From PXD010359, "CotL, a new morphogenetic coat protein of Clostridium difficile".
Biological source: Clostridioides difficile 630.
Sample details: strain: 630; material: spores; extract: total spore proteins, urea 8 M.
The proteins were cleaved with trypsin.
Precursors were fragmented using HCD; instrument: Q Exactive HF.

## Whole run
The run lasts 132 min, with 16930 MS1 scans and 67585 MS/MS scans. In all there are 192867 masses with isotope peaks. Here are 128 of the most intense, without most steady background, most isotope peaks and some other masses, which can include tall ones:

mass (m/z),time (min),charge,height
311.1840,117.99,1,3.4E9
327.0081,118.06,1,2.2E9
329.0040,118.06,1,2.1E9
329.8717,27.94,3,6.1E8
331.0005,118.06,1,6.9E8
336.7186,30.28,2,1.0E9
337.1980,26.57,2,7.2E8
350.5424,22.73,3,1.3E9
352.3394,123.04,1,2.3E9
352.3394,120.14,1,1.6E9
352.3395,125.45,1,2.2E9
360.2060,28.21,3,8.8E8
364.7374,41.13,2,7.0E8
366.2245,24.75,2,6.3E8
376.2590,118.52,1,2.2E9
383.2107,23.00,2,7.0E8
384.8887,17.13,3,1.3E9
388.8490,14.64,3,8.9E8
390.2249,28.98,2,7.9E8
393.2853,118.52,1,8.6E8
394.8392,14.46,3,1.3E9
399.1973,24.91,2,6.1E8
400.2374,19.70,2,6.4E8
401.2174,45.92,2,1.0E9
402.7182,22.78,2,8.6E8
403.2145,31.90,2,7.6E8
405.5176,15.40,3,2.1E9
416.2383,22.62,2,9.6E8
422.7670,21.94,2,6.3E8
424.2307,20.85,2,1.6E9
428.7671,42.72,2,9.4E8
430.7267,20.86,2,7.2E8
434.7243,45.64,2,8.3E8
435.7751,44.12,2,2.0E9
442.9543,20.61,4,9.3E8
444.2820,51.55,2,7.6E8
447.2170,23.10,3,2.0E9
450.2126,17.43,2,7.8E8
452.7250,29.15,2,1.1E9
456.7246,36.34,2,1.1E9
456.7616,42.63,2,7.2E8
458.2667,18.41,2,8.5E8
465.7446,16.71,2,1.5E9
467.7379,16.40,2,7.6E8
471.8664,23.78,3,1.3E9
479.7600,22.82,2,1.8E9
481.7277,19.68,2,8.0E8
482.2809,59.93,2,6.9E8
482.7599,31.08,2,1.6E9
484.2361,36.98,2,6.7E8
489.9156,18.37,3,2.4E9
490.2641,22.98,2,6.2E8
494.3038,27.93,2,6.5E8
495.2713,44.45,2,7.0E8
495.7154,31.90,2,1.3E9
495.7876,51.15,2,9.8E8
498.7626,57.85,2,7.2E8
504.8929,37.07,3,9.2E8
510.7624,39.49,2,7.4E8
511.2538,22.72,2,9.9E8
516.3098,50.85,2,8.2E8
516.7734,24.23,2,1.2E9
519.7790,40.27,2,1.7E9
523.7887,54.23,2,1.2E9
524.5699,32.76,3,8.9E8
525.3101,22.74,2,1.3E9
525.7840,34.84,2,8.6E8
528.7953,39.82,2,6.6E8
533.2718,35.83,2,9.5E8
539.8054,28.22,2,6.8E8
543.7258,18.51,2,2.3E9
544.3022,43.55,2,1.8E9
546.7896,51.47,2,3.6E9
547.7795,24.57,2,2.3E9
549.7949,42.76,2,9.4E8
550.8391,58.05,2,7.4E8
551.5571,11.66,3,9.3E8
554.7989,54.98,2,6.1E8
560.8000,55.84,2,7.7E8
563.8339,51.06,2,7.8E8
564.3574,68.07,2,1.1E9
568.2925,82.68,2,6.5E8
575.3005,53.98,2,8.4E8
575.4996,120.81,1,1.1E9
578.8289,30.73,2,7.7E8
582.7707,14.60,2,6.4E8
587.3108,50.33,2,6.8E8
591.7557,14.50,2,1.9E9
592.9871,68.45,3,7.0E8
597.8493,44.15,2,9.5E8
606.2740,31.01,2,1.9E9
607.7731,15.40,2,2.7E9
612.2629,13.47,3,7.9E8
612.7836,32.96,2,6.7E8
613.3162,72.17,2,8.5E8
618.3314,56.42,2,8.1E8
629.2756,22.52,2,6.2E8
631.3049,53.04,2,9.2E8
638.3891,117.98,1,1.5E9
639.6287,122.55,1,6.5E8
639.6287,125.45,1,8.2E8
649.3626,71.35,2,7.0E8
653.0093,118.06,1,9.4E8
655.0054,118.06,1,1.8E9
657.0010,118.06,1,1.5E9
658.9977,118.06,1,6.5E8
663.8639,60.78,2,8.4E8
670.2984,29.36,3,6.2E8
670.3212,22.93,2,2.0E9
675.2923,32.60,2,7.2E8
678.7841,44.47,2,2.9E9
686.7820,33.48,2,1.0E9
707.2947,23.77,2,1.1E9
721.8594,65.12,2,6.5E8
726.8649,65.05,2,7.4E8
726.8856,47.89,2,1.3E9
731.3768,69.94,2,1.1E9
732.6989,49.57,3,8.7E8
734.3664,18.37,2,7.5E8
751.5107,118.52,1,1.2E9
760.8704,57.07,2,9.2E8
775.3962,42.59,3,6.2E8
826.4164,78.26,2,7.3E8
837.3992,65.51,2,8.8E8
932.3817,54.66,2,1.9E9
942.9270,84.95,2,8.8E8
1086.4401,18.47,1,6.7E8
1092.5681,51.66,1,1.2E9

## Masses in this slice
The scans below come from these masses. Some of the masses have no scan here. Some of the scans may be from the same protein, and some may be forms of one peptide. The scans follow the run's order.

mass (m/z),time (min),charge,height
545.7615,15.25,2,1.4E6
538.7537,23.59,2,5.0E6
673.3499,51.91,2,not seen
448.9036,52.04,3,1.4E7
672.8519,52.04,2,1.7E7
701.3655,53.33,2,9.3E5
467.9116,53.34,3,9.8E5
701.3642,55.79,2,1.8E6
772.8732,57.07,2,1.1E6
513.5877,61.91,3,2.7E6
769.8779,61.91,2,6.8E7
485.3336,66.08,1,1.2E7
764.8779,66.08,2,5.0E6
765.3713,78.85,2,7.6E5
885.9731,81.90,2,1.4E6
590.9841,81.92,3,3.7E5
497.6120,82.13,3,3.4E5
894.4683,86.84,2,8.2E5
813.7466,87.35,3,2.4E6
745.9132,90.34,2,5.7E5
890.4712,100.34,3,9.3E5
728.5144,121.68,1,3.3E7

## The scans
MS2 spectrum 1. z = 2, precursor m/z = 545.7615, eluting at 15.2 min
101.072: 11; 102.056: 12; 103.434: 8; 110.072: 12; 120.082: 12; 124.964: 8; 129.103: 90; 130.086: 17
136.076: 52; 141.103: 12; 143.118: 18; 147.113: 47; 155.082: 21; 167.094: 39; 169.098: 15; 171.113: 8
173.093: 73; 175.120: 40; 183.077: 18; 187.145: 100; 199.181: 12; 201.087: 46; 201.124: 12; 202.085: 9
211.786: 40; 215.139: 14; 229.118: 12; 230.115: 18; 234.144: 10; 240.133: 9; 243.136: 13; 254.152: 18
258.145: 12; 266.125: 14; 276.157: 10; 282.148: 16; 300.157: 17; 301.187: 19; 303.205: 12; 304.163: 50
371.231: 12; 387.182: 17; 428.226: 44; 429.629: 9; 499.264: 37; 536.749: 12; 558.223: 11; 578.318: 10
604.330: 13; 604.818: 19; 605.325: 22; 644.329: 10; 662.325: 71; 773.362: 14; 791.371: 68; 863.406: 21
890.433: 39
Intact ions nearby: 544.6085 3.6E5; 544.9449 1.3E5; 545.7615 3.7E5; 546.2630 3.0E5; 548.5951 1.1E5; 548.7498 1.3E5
Shortlist: {"EAVEYAH[Carbamidomethyl]SK": "very likely"}
Ion assignments:
* 147.113 = y1
* 234.144 = y2
* 428.226 = y3
* 499.264 = y4
* 662.325 = y5
* 791.371 = y6
* 890.433 = y7
* 201.087 = b2
* 300.157 = b3
* 129.103 = y1-H2O
* 130.086 = y1-NH3
* 773.362 = y6-H2O
* 387.182 = y6-H2O++
* 183.077 = b2-H2O
* 282.148 = b3-H2O
* 102.056 = a1
* 173.093 = a2
* 143.118 = internal AV-CO
* 171.113 = internal AV
* 201.124 = internal VE-CO
* 229.118 = internal VE
* 266.125 = internal AH[Carbamidomethyl]
* 110.072 = H immonium
* 136.076 = Y immonium

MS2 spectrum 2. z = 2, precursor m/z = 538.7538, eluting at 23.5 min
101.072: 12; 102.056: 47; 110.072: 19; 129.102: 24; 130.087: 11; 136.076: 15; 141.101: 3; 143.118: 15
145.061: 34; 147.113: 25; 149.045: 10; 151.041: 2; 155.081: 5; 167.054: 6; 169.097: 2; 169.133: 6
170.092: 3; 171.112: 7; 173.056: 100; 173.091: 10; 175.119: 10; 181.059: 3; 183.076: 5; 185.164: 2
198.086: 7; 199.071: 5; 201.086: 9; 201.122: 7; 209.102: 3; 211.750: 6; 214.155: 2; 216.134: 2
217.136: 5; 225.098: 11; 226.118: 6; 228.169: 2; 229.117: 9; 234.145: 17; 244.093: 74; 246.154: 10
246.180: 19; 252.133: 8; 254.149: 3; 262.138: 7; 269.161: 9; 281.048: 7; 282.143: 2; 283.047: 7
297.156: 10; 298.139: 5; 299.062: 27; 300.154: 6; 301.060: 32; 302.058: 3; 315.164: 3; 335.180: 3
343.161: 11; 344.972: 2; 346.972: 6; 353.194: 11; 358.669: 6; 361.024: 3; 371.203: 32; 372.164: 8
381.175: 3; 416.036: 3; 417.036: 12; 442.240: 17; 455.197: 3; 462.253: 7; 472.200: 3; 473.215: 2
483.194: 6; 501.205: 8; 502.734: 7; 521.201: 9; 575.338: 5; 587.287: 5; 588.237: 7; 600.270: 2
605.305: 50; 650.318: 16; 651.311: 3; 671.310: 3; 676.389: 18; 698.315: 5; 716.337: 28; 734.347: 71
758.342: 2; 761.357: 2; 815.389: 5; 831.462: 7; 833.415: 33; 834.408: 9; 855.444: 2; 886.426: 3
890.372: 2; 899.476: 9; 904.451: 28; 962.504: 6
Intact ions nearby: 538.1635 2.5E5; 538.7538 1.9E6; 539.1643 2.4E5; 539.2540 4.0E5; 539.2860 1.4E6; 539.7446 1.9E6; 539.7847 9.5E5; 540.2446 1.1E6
Shortlist: {"[Carbamyl]-EAVEYAHSK": "very likely"}
Ion assignments:
* 147.113 = y1
* 234.145 = y2
* 371.203 = y3
* 442.240 = y4
* 605.305 = y5
* 734.347 = y6
* 833.415 = y7
* 904.451 = y8
* 173.056 = b1
* 244.093 = b2
* 343.161 = b3
* 472.200 = b4
* 129.102 = y1-H2O
* 130.087 = y1-NH3
* 216.134 = y2-H2O
* 353.194 = y3-H2O
* 716.337 = y6-H2O
* 358.669 = y6-H2O++
* 145.061 = a1
* 315.164 = a3
* 143.118 = internal AV-CO
* 171.112 = internal AV
* 201.122 = internal VE-CO
* 209.102 = internal AH
* 225.098 = internal HS
* 229.117 = internal VE
* 282.143 = internal AVE-H2O
* 300.154 = internal AVE
* 372.164 = internal YAH
* 102.056 = E immonium
* 110.072 = H immonium
* 136.076 = Y immonium

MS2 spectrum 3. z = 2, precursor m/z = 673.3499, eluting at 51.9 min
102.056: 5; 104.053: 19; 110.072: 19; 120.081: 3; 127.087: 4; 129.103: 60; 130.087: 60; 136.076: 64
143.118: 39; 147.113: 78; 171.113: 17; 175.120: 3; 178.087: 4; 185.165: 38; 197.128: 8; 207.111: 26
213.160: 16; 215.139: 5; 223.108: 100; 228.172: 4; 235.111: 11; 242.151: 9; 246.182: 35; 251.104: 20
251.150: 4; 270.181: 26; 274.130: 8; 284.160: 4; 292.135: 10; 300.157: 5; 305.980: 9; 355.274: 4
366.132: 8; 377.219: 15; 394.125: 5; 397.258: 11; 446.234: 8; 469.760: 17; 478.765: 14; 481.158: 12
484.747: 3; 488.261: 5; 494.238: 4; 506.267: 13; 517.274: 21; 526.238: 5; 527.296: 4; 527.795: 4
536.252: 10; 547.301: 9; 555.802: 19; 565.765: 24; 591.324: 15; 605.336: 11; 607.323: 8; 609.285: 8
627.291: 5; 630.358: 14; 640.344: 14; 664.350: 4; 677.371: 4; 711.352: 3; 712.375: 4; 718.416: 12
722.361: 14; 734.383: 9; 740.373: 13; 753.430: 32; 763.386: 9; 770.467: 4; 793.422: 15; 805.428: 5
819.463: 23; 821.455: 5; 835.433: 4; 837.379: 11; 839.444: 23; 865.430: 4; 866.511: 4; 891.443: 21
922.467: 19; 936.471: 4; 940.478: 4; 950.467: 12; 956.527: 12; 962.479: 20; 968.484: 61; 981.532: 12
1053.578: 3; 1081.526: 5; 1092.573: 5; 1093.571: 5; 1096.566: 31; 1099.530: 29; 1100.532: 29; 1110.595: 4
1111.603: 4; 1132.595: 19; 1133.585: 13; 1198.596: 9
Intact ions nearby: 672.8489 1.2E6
Shortlist: {"YAGPHTLVEMVK at M+1": "very likely"}
Ion assignments:
* 147.113 = y1
* 246.182 = y2
* 377.219 = y3
* 506.267 = y4
* 605.336 = y5
* 718.416 = y6
* 819.463 = y7
* 956.527 = y8
* 478.765 = y8++
* 1053.578 = y9
* 527.296 = y9++
* 1110.595 = y10
* 555.802 = y10++
* 591.324 = y11++
* 235.111 = b2
* 526.238 = b5
* 627.291 = b6
* 740.373 = b7
* 839.444 = b8
* 968.484 = b9
* 484.747 = b9++
* 1099.530 = b10
* 1198.596 = b11
* 129.103 = y1-H2O
* 130.087 = y1-NH3
* 228.172 = y2-H2O
* 488.261 = y4-H2O
* 469.760 = y8-H2O++
* 1092.573 = y10-H2O
* 1093.571 = y10-NH3
* 609.285 = b6-H2O
* 722.361 = b7-H2O
* 950.467 = b9-H2O
* 1081.526 = b10-H2O
* 207.111 = a2
* 712.375 = a7
* 664.350 = prec-NH3++
* 185.165 = internal LV-CO
* 197.128 = internal TL-H2O
* 213.160 = internal LV
* 215.139 = internal TL
* 102.056 = E immonium
* 104.053 = M immonium
* 110.072 = H immonium
* 136.076 = Y immonium
* 527.795 = y9++ isotope
* 1100.532 = b10 isotope
* 1111.603 = y10 isotope

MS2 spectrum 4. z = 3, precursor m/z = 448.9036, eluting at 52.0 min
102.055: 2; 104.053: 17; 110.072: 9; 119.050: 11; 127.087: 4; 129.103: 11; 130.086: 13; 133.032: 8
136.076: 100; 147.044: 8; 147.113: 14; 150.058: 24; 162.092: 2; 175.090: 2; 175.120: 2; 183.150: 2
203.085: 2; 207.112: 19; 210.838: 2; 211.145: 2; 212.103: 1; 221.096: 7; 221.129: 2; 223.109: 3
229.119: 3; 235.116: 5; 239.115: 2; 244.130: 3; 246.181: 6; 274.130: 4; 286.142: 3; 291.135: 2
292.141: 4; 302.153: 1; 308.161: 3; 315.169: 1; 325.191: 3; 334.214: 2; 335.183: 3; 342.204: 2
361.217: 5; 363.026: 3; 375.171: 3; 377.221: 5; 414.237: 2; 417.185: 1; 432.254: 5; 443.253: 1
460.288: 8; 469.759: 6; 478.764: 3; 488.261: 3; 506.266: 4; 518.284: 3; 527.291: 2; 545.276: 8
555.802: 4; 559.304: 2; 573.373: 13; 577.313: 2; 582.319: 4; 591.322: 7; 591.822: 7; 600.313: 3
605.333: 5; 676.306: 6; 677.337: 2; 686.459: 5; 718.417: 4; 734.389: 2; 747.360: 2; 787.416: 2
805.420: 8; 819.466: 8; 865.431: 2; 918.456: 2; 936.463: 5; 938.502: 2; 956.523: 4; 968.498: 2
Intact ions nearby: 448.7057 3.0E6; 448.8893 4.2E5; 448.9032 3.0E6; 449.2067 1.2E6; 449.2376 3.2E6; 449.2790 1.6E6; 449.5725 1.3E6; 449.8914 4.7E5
Shortlist: {"YAGPHTLVEMVK": "near certain"}
Ion assignments:
* 147.113 = y1
* 246.181 = y2
* 377.221 = y3
* 506.266 = y4
* 605.333 = y5
* 718.417 = y6
* 819.466 = y7
* 956.523 = y8
* 478.764 = y8++
* 527.291 = y9++
* 555.802 = y10++
* 591.322 = y11++
* 129.103 = y1-H2O
* 130.086 = y1-NH3
* 469.759 = y8-H2O++
* 518.284 = y9-H2O++
* 582.319 = y11-H2O++
* 207.112 = a2
* 229.119 = internal VE
* 239.115 = internal HT
* 292.141 = internal GPH
* 342.204 = internal LVE
* 443.253 = internal TLVE
* 102.055 = E immonium
* 104.053 = M immonium
* 110.072 = H immonium
* 136.076 = Y immonium
* 591.822 = y11++ isotope

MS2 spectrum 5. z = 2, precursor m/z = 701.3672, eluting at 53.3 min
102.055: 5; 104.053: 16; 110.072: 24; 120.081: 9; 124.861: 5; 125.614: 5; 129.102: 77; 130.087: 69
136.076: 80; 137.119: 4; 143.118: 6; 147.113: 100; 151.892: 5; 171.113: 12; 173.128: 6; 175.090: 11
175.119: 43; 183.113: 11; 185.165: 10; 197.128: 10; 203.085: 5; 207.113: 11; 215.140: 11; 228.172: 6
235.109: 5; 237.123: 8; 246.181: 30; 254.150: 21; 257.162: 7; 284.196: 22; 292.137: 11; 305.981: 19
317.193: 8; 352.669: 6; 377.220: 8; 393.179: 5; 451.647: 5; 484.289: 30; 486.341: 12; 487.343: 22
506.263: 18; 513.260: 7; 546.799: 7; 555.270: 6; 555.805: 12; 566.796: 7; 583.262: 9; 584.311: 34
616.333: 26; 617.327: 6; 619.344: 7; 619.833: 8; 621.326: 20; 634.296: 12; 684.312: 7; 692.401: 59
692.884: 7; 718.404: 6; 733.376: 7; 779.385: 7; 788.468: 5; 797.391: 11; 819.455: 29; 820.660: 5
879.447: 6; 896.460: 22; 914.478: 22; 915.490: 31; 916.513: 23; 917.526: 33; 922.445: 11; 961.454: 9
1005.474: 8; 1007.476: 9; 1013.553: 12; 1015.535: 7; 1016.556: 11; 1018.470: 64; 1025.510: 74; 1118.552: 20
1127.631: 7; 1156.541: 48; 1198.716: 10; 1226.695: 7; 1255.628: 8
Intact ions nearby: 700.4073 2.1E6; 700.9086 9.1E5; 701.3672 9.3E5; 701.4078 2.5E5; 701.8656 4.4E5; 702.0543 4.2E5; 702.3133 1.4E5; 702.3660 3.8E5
Against scan 4, the neutral mass is about 57.03 Da heavier. Recurring here: scan 4's y1, y2, y3, y4, y6 and y7. Shifted by that mass, divided by the ion's charge: that scan's y8 to 1013.553, y9++ to 555.805, y10++ to 584.311, y11++ to 619.833.
Shortlist: {"YAGPH[Carbamidomethyl]TLVEMVK": "very likely"}
Ion assignments:
* 147.113 = y1
* 246.181 = y2
* 377.220 = y3
* 506.263 = y4
* 718.404 = y6
* 819.455 = y7
* 1013.553 = y8
* 555.805 = y9++
* 584.311 = y10++
* 619.833 = y11++
* 235.109 = b2
* 583.262 = b5
* 684.312 = b6
* 797.391 = b7
* 896.460 = b8
* 1025.510 = b9
* 513.260 = b9++
* 1156.541 = b10
* 1255.628 = b11
* 129.102 = y1-H2O
* 130.087 = y1-NH3
* 228.172 = y2-H2O
* 546.799 = y9-H2O++
* 779.385 = b7-H2O
* 1007.476 = b9-H2O
* 207.113 = a2
* 555.270 = a5
* 197.128 = internal TL-H2O
* 215.140 = internal TL
* 102.055 = E immonium
* 104.053 = M immonium
* 110.072 = H immonium
* 136.076 = Y immonium

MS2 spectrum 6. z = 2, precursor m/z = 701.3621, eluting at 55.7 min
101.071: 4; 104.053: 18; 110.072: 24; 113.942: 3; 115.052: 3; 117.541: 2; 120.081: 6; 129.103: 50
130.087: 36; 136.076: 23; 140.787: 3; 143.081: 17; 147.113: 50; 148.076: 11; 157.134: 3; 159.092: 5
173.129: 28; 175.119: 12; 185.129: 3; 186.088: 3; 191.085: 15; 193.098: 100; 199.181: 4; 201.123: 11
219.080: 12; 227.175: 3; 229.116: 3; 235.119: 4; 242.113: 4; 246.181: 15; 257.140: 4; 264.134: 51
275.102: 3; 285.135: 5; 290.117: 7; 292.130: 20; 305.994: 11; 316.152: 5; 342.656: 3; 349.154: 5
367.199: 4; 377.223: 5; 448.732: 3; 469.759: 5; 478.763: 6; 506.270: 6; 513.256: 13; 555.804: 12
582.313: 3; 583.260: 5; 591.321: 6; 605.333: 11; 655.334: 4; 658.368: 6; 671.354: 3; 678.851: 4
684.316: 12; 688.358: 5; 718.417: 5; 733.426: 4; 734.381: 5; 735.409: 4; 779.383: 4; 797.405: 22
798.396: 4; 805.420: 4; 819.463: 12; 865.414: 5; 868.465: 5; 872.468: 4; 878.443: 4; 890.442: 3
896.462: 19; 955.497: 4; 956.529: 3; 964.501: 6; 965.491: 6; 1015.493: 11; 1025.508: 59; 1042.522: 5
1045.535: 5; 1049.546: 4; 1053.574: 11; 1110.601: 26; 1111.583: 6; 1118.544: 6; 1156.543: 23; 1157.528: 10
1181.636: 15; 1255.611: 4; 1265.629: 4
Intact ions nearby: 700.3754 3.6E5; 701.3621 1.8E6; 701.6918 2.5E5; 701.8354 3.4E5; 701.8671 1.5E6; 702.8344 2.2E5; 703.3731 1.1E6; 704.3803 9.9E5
Same precursor as scan 5, but 2 min later. A modification may sit on another residue here, which would move the fragments between the two sites. The peaks in common include that scan's b10, b11, y1, y2, y3, y4, y6 and y7.
Shortlist: {"[Carbamidomethyl]-YAGPHTLVEMVK": "likely"}
Ion assignments:
* 147.113 = y1
* 246.181 = y2
* 377.223 = y3
* 506.270 = y4
* 605.333 = y5
* 718.417 = y6
* 819.463 = y7
* 956.529 = y8
* 478.763 = y8++
* 1053.574 = y9
* 1110.601 = y10
* 555.804 = y10++
* 1181.636 = y11
* 591.321 = y11++
* 292.130 = b2
* 349.154 = b3
* 583.260 = b5
* 684.316 = b6
* 342.656 = b6++
* 797.405 = b7
* 896.462 = b8
* 448.732 = b8++
* 1025.508 = b9
* 513.256 = b9++
* 1156.543 = b10
* 1255.611 = b11
* 129.103 = y1-H2O
* 130.087 = y1-NH3
* 469.759 = y8-H2O++
* 582.313 = y11-H2O++
* 779.383 = b7-H2O
* 878.443 = b8-H2O
* 193.098 = a1
* 264.134 = a2
* 868.465 = a8
* 201.123 = internal VE-CO
* 229.116 = internal VE
* 235.119 = internal PH
* 104.053 = M immonium
* 110.072 = H immonium
* 136.076 = Y immonium

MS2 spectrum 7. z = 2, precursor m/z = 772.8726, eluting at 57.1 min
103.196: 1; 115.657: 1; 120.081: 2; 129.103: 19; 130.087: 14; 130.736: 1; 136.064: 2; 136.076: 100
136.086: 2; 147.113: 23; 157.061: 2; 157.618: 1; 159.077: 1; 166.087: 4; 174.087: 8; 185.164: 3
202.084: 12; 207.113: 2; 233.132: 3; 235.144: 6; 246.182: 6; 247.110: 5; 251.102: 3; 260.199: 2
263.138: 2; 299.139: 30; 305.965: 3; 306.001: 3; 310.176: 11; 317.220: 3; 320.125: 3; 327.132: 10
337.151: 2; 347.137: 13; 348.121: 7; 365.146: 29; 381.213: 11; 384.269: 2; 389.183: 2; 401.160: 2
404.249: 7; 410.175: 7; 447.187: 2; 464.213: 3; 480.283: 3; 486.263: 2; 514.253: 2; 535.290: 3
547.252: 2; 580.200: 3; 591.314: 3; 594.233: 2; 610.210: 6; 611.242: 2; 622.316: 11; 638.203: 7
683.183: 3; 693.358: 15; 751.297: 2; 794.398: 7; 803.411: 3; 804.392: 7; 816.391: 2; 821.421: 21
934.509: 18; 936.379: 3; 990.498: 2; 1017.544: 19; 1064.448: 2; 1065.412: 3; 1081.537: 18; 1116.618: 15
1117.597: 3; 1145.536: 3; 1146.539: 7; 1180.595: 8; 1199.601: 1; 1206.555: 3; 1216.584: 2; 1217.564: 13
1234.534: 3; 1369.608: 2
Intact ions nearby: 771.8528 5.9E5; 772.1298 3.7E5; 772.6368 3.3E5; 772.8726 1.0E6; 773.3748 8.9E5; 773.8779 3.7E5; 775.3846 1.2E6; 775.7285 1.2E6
Shortlist: {"NSYVM[Oxidation]IQASMSAVK": "near certain"}
Ion assignments:
* 147.113 = y1
* 246.182 = y2
* 317.220 = y3
* 404.249 = y4
* 535.290 = y5
* 622.316 = y6
* 693.358 = y7
* 821.421 = y8
* 934.509 = y9
* 1081.537 = y10
* 1180.595 = y11
* 202.084 = b2
* 365.146 = b3
* 464.213 = b4
* 611.242 = b5
* 129.103 = y1-H2O
* 130.087 = y1-NH3
* 803.411 = y8-H2O
* 804.392 = y8-NH3
* 1017.544 = y10-CH4SO
* 347.137 = b3-H2O
* 348.121 = b3-NH3
* 447.187 = b4-NH3
* 547.252 = b5-CH4SO
* 594.233 = b5-NH3
* 174.087 = a2
* 337.151 = a3
* 159.077 = internal AS
* 235.144 = internal YV-CO
* 247.110 = internal VM[Oxidation]
* 251.102 = internal SY
* 263.138 = internal YV
* 389.183 = internal M[Oxidation]IQ
* 410.175 = internal YVM[Oxidation]
* 136.076 = Y immonium

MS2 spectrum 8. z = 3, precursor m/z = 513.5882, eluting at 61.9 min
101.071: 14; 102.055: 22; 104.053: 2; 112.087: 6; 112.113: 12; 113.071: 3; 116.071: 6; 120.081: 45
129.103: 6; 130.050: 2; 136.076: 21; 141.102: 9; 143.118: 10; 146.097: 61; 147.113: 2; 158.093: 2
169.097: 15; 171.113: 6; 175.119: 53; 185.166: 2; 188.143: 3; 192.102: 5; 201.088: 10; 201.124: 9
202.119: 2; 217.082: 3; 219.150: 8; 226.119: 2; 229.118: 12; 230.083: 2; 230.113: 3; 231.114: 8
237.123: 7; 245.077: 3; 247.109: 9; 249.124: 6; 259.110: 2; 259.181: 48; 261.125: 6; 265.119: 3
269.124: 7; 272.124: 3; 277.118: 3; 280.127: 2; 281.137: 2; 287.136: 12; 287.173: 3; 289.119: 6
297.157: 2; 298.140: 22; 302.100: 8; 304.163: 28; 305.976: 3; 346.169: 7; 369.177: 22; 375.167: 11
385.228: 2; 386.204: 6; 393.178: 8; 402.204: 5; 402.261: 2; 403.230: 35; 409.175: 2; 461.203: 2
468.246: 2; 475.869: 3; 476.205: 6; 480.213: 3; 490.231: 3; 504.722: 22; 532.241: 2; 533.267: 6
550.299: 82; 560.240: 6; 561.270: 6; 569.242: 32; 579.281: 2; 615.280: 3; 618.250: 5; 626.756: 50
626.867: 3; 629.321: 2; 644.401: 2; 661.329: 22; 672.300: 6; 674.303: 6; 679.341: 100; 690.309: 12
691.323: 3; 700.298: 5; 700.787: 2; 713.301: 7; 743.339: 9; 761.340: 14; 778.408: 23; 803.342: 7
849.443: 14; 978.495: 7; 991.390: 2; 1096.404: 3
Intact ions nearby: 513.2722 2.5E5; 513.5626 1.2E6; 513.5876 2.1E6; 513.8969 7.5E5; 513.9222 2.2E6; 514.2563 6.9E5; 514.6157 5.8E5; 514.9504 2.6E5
Shortlist: {"YTQPAEAVEFVER": "near certain"}
Ion assignments:
* 175.119 = y1
* 304.163 = y2
* 403.230 = y3
* 202.119 = y3++
* 550.299 = y4
* 679.341 = y5
* 778.408 = y6
* 849.443 = y7
* 978.495 = y8
* 265.119 = b2
* 393.178 = b3
* 490.231 = b4
* 561.270 = b5
* 690.309 = b6
* 761.340 = b7
* 158.093 = y1-NH3
* 287.136 = y2-NH3
* 386.204 = y3-NH3
* 533.267 = y4-NH3
* 661.329 = y5-H2O
* 247.109 = b2-H2O
* 375.167 = b3-H2O
* 672.300 = b6-H2O
* 743.339 = b7-H2O
* 237.123 = a2
* 141.102 = internal PA-CO
* 143.118 = internal AV-CO
* 169.097 = internal PA
* 171.113 = internal AV
* 201.088 = internal AE
* 201.124 = internal VE-CO
* 226.119 = internal QP
* 229.118 = internal VE
* 230.113 = internal TQ
* 249.124 = internal EF-CO
* 259.110 = internal EF-H2O
* 272.124 = internal AEA
* 277.118 = internal EF
* 280.127 = internal PAE-H2O
* 297.157 = internal QPA
* 298.140 = internal PAE
* 369.177 = internal PAEA
* 468.246 = internal PAEAV
* 101.071 = Q immonium
* 102.055 = E immonium
* 112.087 = R-NH3 immonium
* 120.081 = F immonium
* 136.076 = Y immonium

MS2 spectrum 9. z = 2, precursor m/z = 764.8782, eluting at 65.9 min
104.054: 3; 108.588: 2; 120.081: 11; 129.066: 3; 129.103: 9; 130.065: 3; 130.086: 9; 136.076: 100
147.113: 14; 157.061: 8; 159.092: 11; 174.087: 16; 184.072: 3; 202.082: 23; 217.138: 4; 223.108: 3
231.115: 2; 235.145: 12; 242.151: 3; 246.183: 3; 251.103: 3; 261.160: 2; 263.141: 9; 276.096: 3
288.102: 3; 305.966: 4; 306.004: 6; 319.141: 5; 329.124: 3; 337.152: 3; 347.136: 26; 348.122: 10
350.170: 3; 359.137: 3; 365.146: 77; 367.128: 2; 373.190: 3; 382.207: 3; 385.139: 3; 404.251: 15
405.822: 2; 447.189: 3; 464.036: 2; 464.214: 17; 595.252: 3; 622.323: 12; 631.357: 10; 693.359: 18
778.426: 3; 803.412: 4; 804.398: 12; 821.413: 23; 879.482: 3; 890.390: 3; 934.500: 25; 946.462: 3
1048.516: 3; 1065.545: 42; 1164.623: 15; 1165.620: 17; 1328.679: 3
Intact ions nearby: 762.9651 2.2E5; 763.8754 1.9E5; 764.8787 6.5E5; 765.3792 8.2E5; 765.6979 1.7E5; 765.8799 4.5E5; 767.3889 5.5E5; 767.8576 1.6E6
Relative to scan 7, this peptide measures about 15.99 Da lighter. Recurring here: that scan's b4, y1, y2, y4, y6, y7, y8 and y9. Shifted by that mass: that scan's b5 to 595.252, y10 to 1065.545, y11 to 1164.623.
Shortlist: {"NSYVMIQASMSAVK": "near certain"}
Ion assignments:
* 147.113 = y1
* 246.183 = y2
* 404.251 = y4
* 622.323 = y6
* 693.359 = y7
* 821.413 = y8
* 934.500 = y9
* 1065.545 = y10
* 1164.623 = y11
* 202.082 = b2
* 365.146 = b3
* 464.214 = b4
* 595.252 = b5
* 129.103 = y1-H2O
* 130.086 = y1-NH3
* 803.412 = y8-H2O
* 804.398 = y8-NH3
* 1048.516 = y10-NH3
* 184.072 = b2-H2O
* 347.136 = b3-H2O
* 348.122 = b3-NH3
* 447.189 = b4-NH3
* 174.087 = a2
* 337.152 = a3
* 223.108 = internal SY-CO
* 231.115 = internal VM
* 235.145 = internal YV-CO
* 242.151 = internal IQ
* 251.103 = internal SY
* 263.141 = internal YV
* 350.170 = internal SYV
* 373.190 = internal MIQ
* 104.054 = M immonium
* 136.076 = Y immonium
* 1165.620 = y11 isotope

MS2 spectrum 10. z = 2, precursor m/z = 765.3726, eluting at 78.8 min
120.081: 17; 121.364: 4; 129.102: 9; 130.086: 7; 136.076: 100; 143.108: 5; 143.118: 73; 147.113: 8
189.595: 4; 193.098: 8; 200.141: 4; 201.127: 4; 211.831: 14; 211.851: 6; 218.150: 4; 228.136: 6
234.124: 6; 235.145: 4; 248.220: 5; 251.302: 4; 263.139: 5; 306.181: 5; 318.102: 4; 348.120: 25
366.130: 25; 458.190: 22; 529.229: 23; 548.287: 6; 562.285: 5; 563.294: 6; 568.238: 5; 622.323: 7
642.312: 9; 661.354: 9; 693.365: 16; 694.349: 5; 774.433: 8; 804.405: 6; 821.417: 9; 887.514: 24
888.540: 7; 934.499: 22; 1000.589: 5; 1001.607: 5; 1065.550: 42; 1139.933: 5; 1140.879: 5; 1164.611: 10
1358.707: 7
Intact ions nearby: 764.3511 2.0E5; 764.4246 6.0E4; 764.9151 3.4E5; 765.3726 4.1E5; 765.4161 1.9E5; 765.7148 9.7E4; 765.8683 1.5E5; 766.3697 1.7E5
Against scan 9, the neutral mass is about 0.99 Da heavier. Recurring here: scan 9's y1, y6, y7, y8, y9, y10 and y11. Shifted by that mass: that scan's b3 to 366.130.
Shortlist: {"N[Deamidated]SYVMIQASMSAVK": "very likely"}
Ion assignments:
* 147.113 = y1
* 622.323 = y6
* 693.365 = y7
* 821.417 = y8
* 934.499 = y9
* 1065.550 = y10
* 1164.611 = y11
* 366.130 = b3
* 129.102 = y1-H2O
* 130.086 = y1-NH3
* 804.405 = y8-NH3
* 348.120 = b3-H2O
* 235.145 = internal YV-CO
* 263.139 = internal YV
* 136.076 = Y immonium

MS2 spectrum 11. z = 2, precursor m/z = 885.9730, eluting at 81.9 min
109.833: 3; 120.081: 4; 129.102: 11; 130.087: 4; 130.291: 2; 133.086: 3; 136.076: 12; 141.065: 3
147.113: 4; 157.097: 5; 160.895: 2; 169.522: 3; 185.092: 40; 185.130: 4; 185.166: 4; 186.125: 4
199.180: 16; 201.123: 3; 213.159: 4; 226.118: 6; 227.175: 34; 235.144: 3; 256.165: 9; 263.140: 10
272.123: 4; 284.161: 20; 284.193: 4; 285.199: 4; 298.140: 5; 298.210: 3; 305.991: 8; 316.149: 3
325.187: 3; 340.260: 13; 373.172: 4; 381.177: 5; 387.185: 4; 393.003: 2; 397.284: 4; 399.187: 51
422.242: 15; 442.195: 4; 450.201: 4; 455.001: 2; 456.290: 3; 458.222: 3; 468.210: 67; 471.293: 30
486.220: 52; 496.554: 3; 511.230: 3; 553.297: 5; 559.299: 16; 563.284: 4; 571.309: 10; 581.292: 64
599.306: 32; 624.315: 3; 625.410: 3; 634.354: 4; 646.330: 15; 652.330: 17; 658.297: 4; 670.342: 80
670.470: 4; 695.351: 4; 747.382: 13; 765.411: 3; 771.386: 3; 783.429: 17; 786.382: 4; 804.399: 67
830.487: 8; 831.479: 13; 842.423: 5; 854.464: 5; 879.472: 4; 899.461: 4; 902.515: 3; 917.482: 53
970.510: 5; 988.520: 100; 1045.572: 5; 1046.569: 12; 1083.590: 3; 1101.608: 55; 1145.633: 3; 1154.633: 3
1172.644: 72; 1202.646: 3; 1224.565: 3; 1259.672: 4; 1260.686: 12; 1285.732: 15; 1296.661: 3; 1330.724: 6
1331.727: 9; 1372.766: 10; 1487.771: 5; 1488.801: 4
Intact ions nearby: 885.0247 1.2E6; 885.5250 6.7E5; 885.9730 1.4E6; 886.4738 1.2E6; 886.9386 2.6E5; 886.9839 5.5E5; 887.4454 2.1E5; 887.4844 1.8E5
Shortlist: {"[Delta:H(2)C(2)]-TGVDSLAIAIGTSHGAFK": "very likely"}
Ion assignments:
* 147.113 = y1
* 422.242 = y4
* 559.299 = y5
* 646.330 = y6
* 747.382 = y7
* 804.399 = y8
* 917.482 = y9
* 988.520 = y10
* 1101.608 = y11
* 1172.644 = y12
* 1285.732 = y13
* 1372.766 = y14
* 1487.771 = y15
* 185.092 = b2
* 284.161 = b3
* 399.187 = b4
* 486.220 = b5
* 599.306 = b6
* 670.342 = b7
* 783.429 = b8
* 854.464 = b9
* 129.102 = y1-H2O
* 130.087 = y1-NH3
* 786.382 = y8-H2O
* 970.510 = y10-H2O
* 1083.590 = y11-H2O
* 1154.633 = y12-H2O
* 634.354 = y13-H2O++
* 381.177 = b4-H2O
* 468.210 = b5-H2O
* 581.292 = b6-H2O
* 652.330 = b7-H2O
* 765.411 = b8-H2O
* 157.097 = a2
* 256.165 = a3
* 458.222 = a5
* 571.309 = a6
* 185.130 = internal LA
* 201.123 = internal SL
* 272.123 = internal GVD
* 298.140 = internal DSL-H2O
* 316.149 = internal DSL
* 387.185 = internal DSLA
* 120.081 = F immonium

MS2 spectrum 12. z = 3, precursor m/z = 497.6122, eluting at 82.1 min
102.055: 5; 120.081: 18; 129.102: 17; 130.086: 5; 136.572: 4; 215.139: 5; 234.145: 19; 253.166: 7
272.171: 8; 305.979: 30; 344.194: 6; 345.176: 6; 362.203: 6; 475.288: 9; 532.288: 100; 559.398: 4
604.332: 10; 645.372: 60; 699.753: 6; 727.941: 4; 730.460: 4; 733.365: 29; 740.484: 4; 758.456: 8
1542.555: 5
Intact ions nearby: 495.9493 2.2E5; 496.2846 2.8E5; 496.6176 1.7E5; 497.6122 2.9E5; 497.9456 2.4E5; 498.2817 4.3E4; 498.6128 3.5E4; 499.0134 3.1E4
Shortlist: {"LRFDILEEIQSK": "near certain"}
Ion assignments:
* 234.145 = y2
* 362.203 = y3
* 475.288 = y4
* 604.332 = y5
* 532.288 = b4
* 645.372 = b5
* 758.456 = b6
* 129.102 = y1-H2O
* 130.086 = y1-NH3
* 344.194 = y3-H2O
* 345.176 = y3-NH3
* 253.166 = b2-NH3
* 730.460 = a6
* 102.055 = E immonium
* 120.081 = F immonium

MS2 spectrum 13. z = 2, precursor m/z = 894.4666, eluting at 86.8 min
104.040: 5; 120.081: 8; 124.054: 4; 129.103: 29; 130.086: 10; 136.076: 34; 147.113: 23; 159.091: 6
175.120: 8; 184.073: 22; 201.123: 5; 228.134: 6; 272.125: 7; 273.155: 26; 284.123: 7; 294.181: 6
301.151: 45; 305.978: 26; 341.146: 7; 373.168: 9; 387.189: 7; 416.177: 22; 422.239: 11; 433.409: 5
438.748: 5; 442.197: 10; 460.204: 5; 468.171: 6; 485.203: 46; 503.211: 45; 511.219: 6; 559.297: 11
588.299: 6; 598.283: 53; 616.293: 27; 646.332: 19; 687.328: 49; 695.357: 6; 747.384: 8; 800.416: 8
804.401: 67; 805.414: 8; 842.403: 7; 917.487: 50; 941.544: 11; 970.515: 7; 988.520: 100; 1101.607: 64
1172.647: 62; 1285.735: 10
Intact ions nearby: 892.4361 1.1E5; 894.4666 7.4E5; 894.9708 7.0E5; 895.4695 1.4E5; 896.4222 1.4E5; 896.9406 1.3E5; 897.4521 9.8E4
Compared with scan 11, this peptide measures about 16.99 Da heavier. The peaks in common include scan 11's y6, y7, y8, y9, y10, y11, y12 and y13. Shifted by that mass: scan 11's b3 to 301.151, b4 to 416.177, b5 to 503.211, b6 to 616.293, b7 to 687.328.
Shortlist: {"[Carbamyl]-TGVDSLAIAIGTSHGAFK": "very likely"}
Ion assignments:
* 147.113 = y1
* 294.181 = y2
* 422.239 = y4
* 559.297 = y5
* 646.332 = y6
* 747.384 = y7
* 804.401 = y8
* 917.487 = y9
* 988.520 = y10
* 1101.607 = y11
* 1172.647 = y12
* 1285.735 = y13
* 301.151 = b3
* 416.177 = b4
* 503.211 = b5
* 616.293 = b6
* 687.328 = b7
* 800.416 = b8
* 129.103 = y1-H2O
* 130.086 = y1-NH3
* 970.515 = y10-H2O
* 184.073 = b2-H2O
* 485.203 = b5-H2O
* 598.283 = b6-H2O
* 273.155 = a3
* 588.299 = a6
* 201.123 = internal SL
* 272.125 = internal GVD
* 387.189 = internal DSLA
* 120.081 = F immonium

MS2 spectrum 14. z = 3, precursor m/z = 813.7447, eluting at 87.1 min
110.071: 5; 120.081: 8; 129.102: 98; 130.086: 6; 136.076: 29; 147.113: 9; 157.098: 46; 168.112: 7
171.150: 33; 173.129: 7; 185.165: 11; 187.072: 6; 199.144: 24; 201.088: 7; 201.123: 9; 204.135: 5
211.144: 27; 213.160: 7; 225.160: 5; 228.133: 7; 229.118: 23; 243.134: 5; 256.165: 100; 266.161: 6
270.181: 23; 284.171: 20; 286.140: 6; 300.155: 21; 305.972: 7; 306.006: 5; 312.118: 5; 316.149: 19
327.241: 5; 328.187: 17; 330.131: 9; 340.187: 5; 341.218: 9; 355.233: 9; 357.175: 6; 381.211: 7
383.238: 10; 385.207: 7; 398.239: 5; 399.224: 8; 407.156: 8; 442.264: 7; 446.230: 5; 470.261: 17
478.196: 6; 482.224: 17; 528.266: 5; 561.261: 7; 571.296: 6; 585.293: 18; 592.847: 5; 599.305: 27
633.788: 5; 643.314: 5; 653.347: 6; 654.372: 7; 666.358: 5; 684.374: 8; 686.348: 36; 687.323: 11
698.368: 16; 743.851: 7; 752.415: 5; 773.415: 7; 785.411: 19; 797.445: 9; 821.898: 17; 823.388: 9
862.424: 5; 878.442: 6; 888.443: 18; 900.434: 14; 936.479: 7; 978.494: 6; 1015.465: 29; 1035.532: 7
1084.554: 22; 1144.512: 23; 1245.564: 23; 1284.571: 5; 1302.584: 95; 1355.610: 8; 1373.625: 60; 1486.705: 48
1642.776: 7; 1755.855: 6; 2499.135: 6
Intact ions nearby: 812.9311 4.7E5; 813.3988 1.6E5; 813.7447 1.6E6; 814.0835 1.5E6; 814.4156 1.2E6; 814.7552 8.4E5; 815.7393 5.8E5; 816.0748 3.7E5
Shortlist: {"GVVVEAELGVLAGTEDDVTSDVHK": "near certain"}
Ion assignments:
* 147.113 = y1
* 284.171 = y2
* 383.238 = y3
* 585.293 = y5
* 686.348 = y6
* 785.411 = y7
* 900.434 = y8
* 1015.465 = y9
* 1144.512 = y10
* 1245.564 = y11
* 1302.584 = y12
* 1373.625 = y13
* 687.323 = y13++
* 1486.705 = y14
* 743.851 = y14++
* 1642.776 = y16
* 821.898 = y16++
* 1755.855 = y17
* 878.442 = y17++
* 978.494 = y19++
* 157.098 = b2
* 256.165 = b3
* 355.233 = b4
* 797.445 = b8
* 130.086 = y1-NH3
* 266.161 = y2-H2O
* 1284.571 = y12-H2O
* 1355.610 = y13-H2O
* 666.358 = b7-H2O
* 129.102 = a2
* 327.241 = a4
* 171.150 = internal VV-CO
* 173.129 = internal VT-CO
* 185.165 = internal VL-CO
* 199.144 = internal VV
* 201.088 = internal EA
* 201.123 = internal VT
* 213.160 = internal VL
* 229.118 = internal VE
* 243.134 = internal EL
* 270.181 = internal LGV
* 300.155 = internal VEA
* 312.118 = internal EAE-H2O
* 316.149 = internal DVT
* 328.187 = internal VVE
* 330.131 = internal EAE
* 341.218 = internal GVLA
* 399.224 = internal VVEA
* 110.071 = H immonium

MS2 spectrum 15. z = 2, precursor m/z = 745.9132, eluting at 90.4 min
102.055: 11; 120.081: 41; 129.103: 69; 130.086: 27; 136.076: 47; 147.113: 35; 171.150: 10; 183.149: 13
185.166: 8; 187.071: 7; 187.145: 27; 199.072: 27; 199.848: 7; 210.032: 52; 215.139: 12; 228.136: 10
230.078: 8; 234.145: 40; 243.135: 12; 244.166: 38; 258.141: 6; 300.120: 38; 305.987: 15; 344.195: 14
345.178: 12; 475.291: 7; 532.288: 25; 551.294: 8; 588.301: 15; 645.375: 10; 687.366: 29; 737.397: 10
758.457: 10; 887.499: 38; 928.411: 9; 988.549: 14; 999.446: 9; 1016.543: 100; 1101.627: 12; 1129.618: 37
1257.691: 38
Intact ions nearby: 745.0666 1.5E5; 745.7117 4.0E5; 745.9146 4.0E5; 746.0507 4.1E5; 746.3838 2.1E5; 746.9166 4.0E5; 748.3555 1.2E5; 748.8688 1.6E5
The same neutral mass as scan 12, in a different charge state, but 8 min later. Recurring here: scan 12's b4, b5, b6, y2 and y4.
Shortlist: {"LRFDILEEIQSK": "near certain"}
Ion assignments:
* 147.113 = y1
* 234.145 = y2
* 475.291 = y4
* 532.288 = b4
* 645.375 = b5
* 758.457 = b6
* 887.499 = b7
* 1016.543 = b8
* 1129.618 = b9
* 1257.691 = b10
* 129.103 = y1-H2O
* 130.086 = y1-NH3
* 344.195 = y3-H2O
* 345.178 = y3-NH3
* 988.549 = a8
* 1101.627 = a9
* 737.397 = prec-NH3++
* 215.139 = internal LE-CO
* 243.135 = internal LE
* 102.055 = E immonium
* 120.081 = F immonium

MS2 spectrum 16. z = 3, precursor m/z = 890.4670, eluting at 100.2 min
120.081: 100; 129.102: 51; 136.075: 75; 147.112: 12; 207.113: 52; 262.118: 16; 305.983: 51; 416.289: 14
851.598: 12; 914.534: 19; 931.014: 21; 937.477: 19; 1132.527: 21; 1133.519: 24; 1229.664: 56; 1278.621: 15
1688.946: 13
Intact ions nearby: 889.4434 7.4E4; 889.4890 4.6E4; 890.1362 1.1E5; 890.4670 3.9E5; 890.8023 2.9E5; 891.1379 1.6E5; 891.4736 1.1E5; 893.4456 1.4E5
Shortlist: {"KAYEGGFAIGAFN[Deamidated]ISDLEQLQGVLK": "toss-up", "KAYEGGFAIGAFNISDLEQLQGVLK at M+1": "long shot"}
Ion assignments (best match):
* 147.112 = y1
* 416.289 = y4
* 914.534 = y8
* 1229.664 = y11
* 937.477 = b9
* 129.102 = y1-H2O
* 262.118 = internal GGF
* 120.081 = F immonium
* 136.075 = Y immonium

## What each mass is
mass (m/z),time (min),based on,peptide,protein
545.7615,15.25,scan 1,EAVEYAH[Carbamidomethyl]SK,fba
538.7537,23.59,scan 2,[Carbamyl]-EAVEYAHSK,fba
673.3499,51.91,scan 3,YAGPHTLVEMVK at M+1,fba
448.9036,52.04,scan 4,YAGPHTLVEMVK,fba
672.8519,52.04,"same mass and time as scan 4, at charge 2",YAGPHTLVEMVK,fba
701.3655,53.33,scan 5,YAGPH[Carbamidomethyl]TLVEMVK,fba
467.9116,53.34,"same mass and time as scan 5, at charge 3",YAGPH[Carbamidomethyl]TLVEMVK,fba
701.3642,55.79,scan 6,[Carbamidomethyl]-YAGPHTLVEMVK (uncertain),"fba, if the peptide is right"
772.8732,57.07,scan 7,NSYVM[Oxidation]IQASMSAVK,fba
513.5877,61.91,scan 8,YTQPAEAVEFVER,fba
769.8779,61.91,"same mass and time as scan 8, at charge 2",YTQPAEAVEFVER,fba
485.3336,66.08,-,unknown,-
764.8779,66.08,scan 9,NSYVMIQASMSAVK,fba
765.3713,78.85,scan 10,N[Deamidated]SYVMIQASMSAVK,fba
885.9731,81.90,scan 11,[Delta:H(2)C(2)]-TGVDSLAIAIGTSHGAFK,fba
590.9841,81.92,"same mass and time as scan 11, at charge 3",[Delta:H(2)C(2)]-TGVDSLAIAIGTSHGAFK,fba
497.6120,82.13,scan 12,LRFDILEEIQSK,fba
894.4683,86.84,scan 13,[Carbamyl]-TGVDSLAIAIGTSHGAFK,fba
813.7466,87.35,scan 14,GVVVEAELGVLAGTEDDVTSDVHK,fba
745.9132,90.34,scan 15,LRFDILEEIQSK,fba
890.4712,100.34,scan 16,KAYEGGFAIGAFN[Deamidated]ISDLEQLQGVLK (only a guess),"fba, if the peptide is right"
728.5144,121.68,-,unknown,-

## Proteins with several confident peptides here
- Scans 1, 2, 3, 4, 5, 7, 8, 9, 10, 11, 12, 13, 14 and 15: 7 peptides of Fructose-1,6-bisphosphate aldolase (fba, Q188J1). These scans cover residues 42-67, 119-182 and 189-200 of its 308 residues. Scans 6 and 16 may belong here too.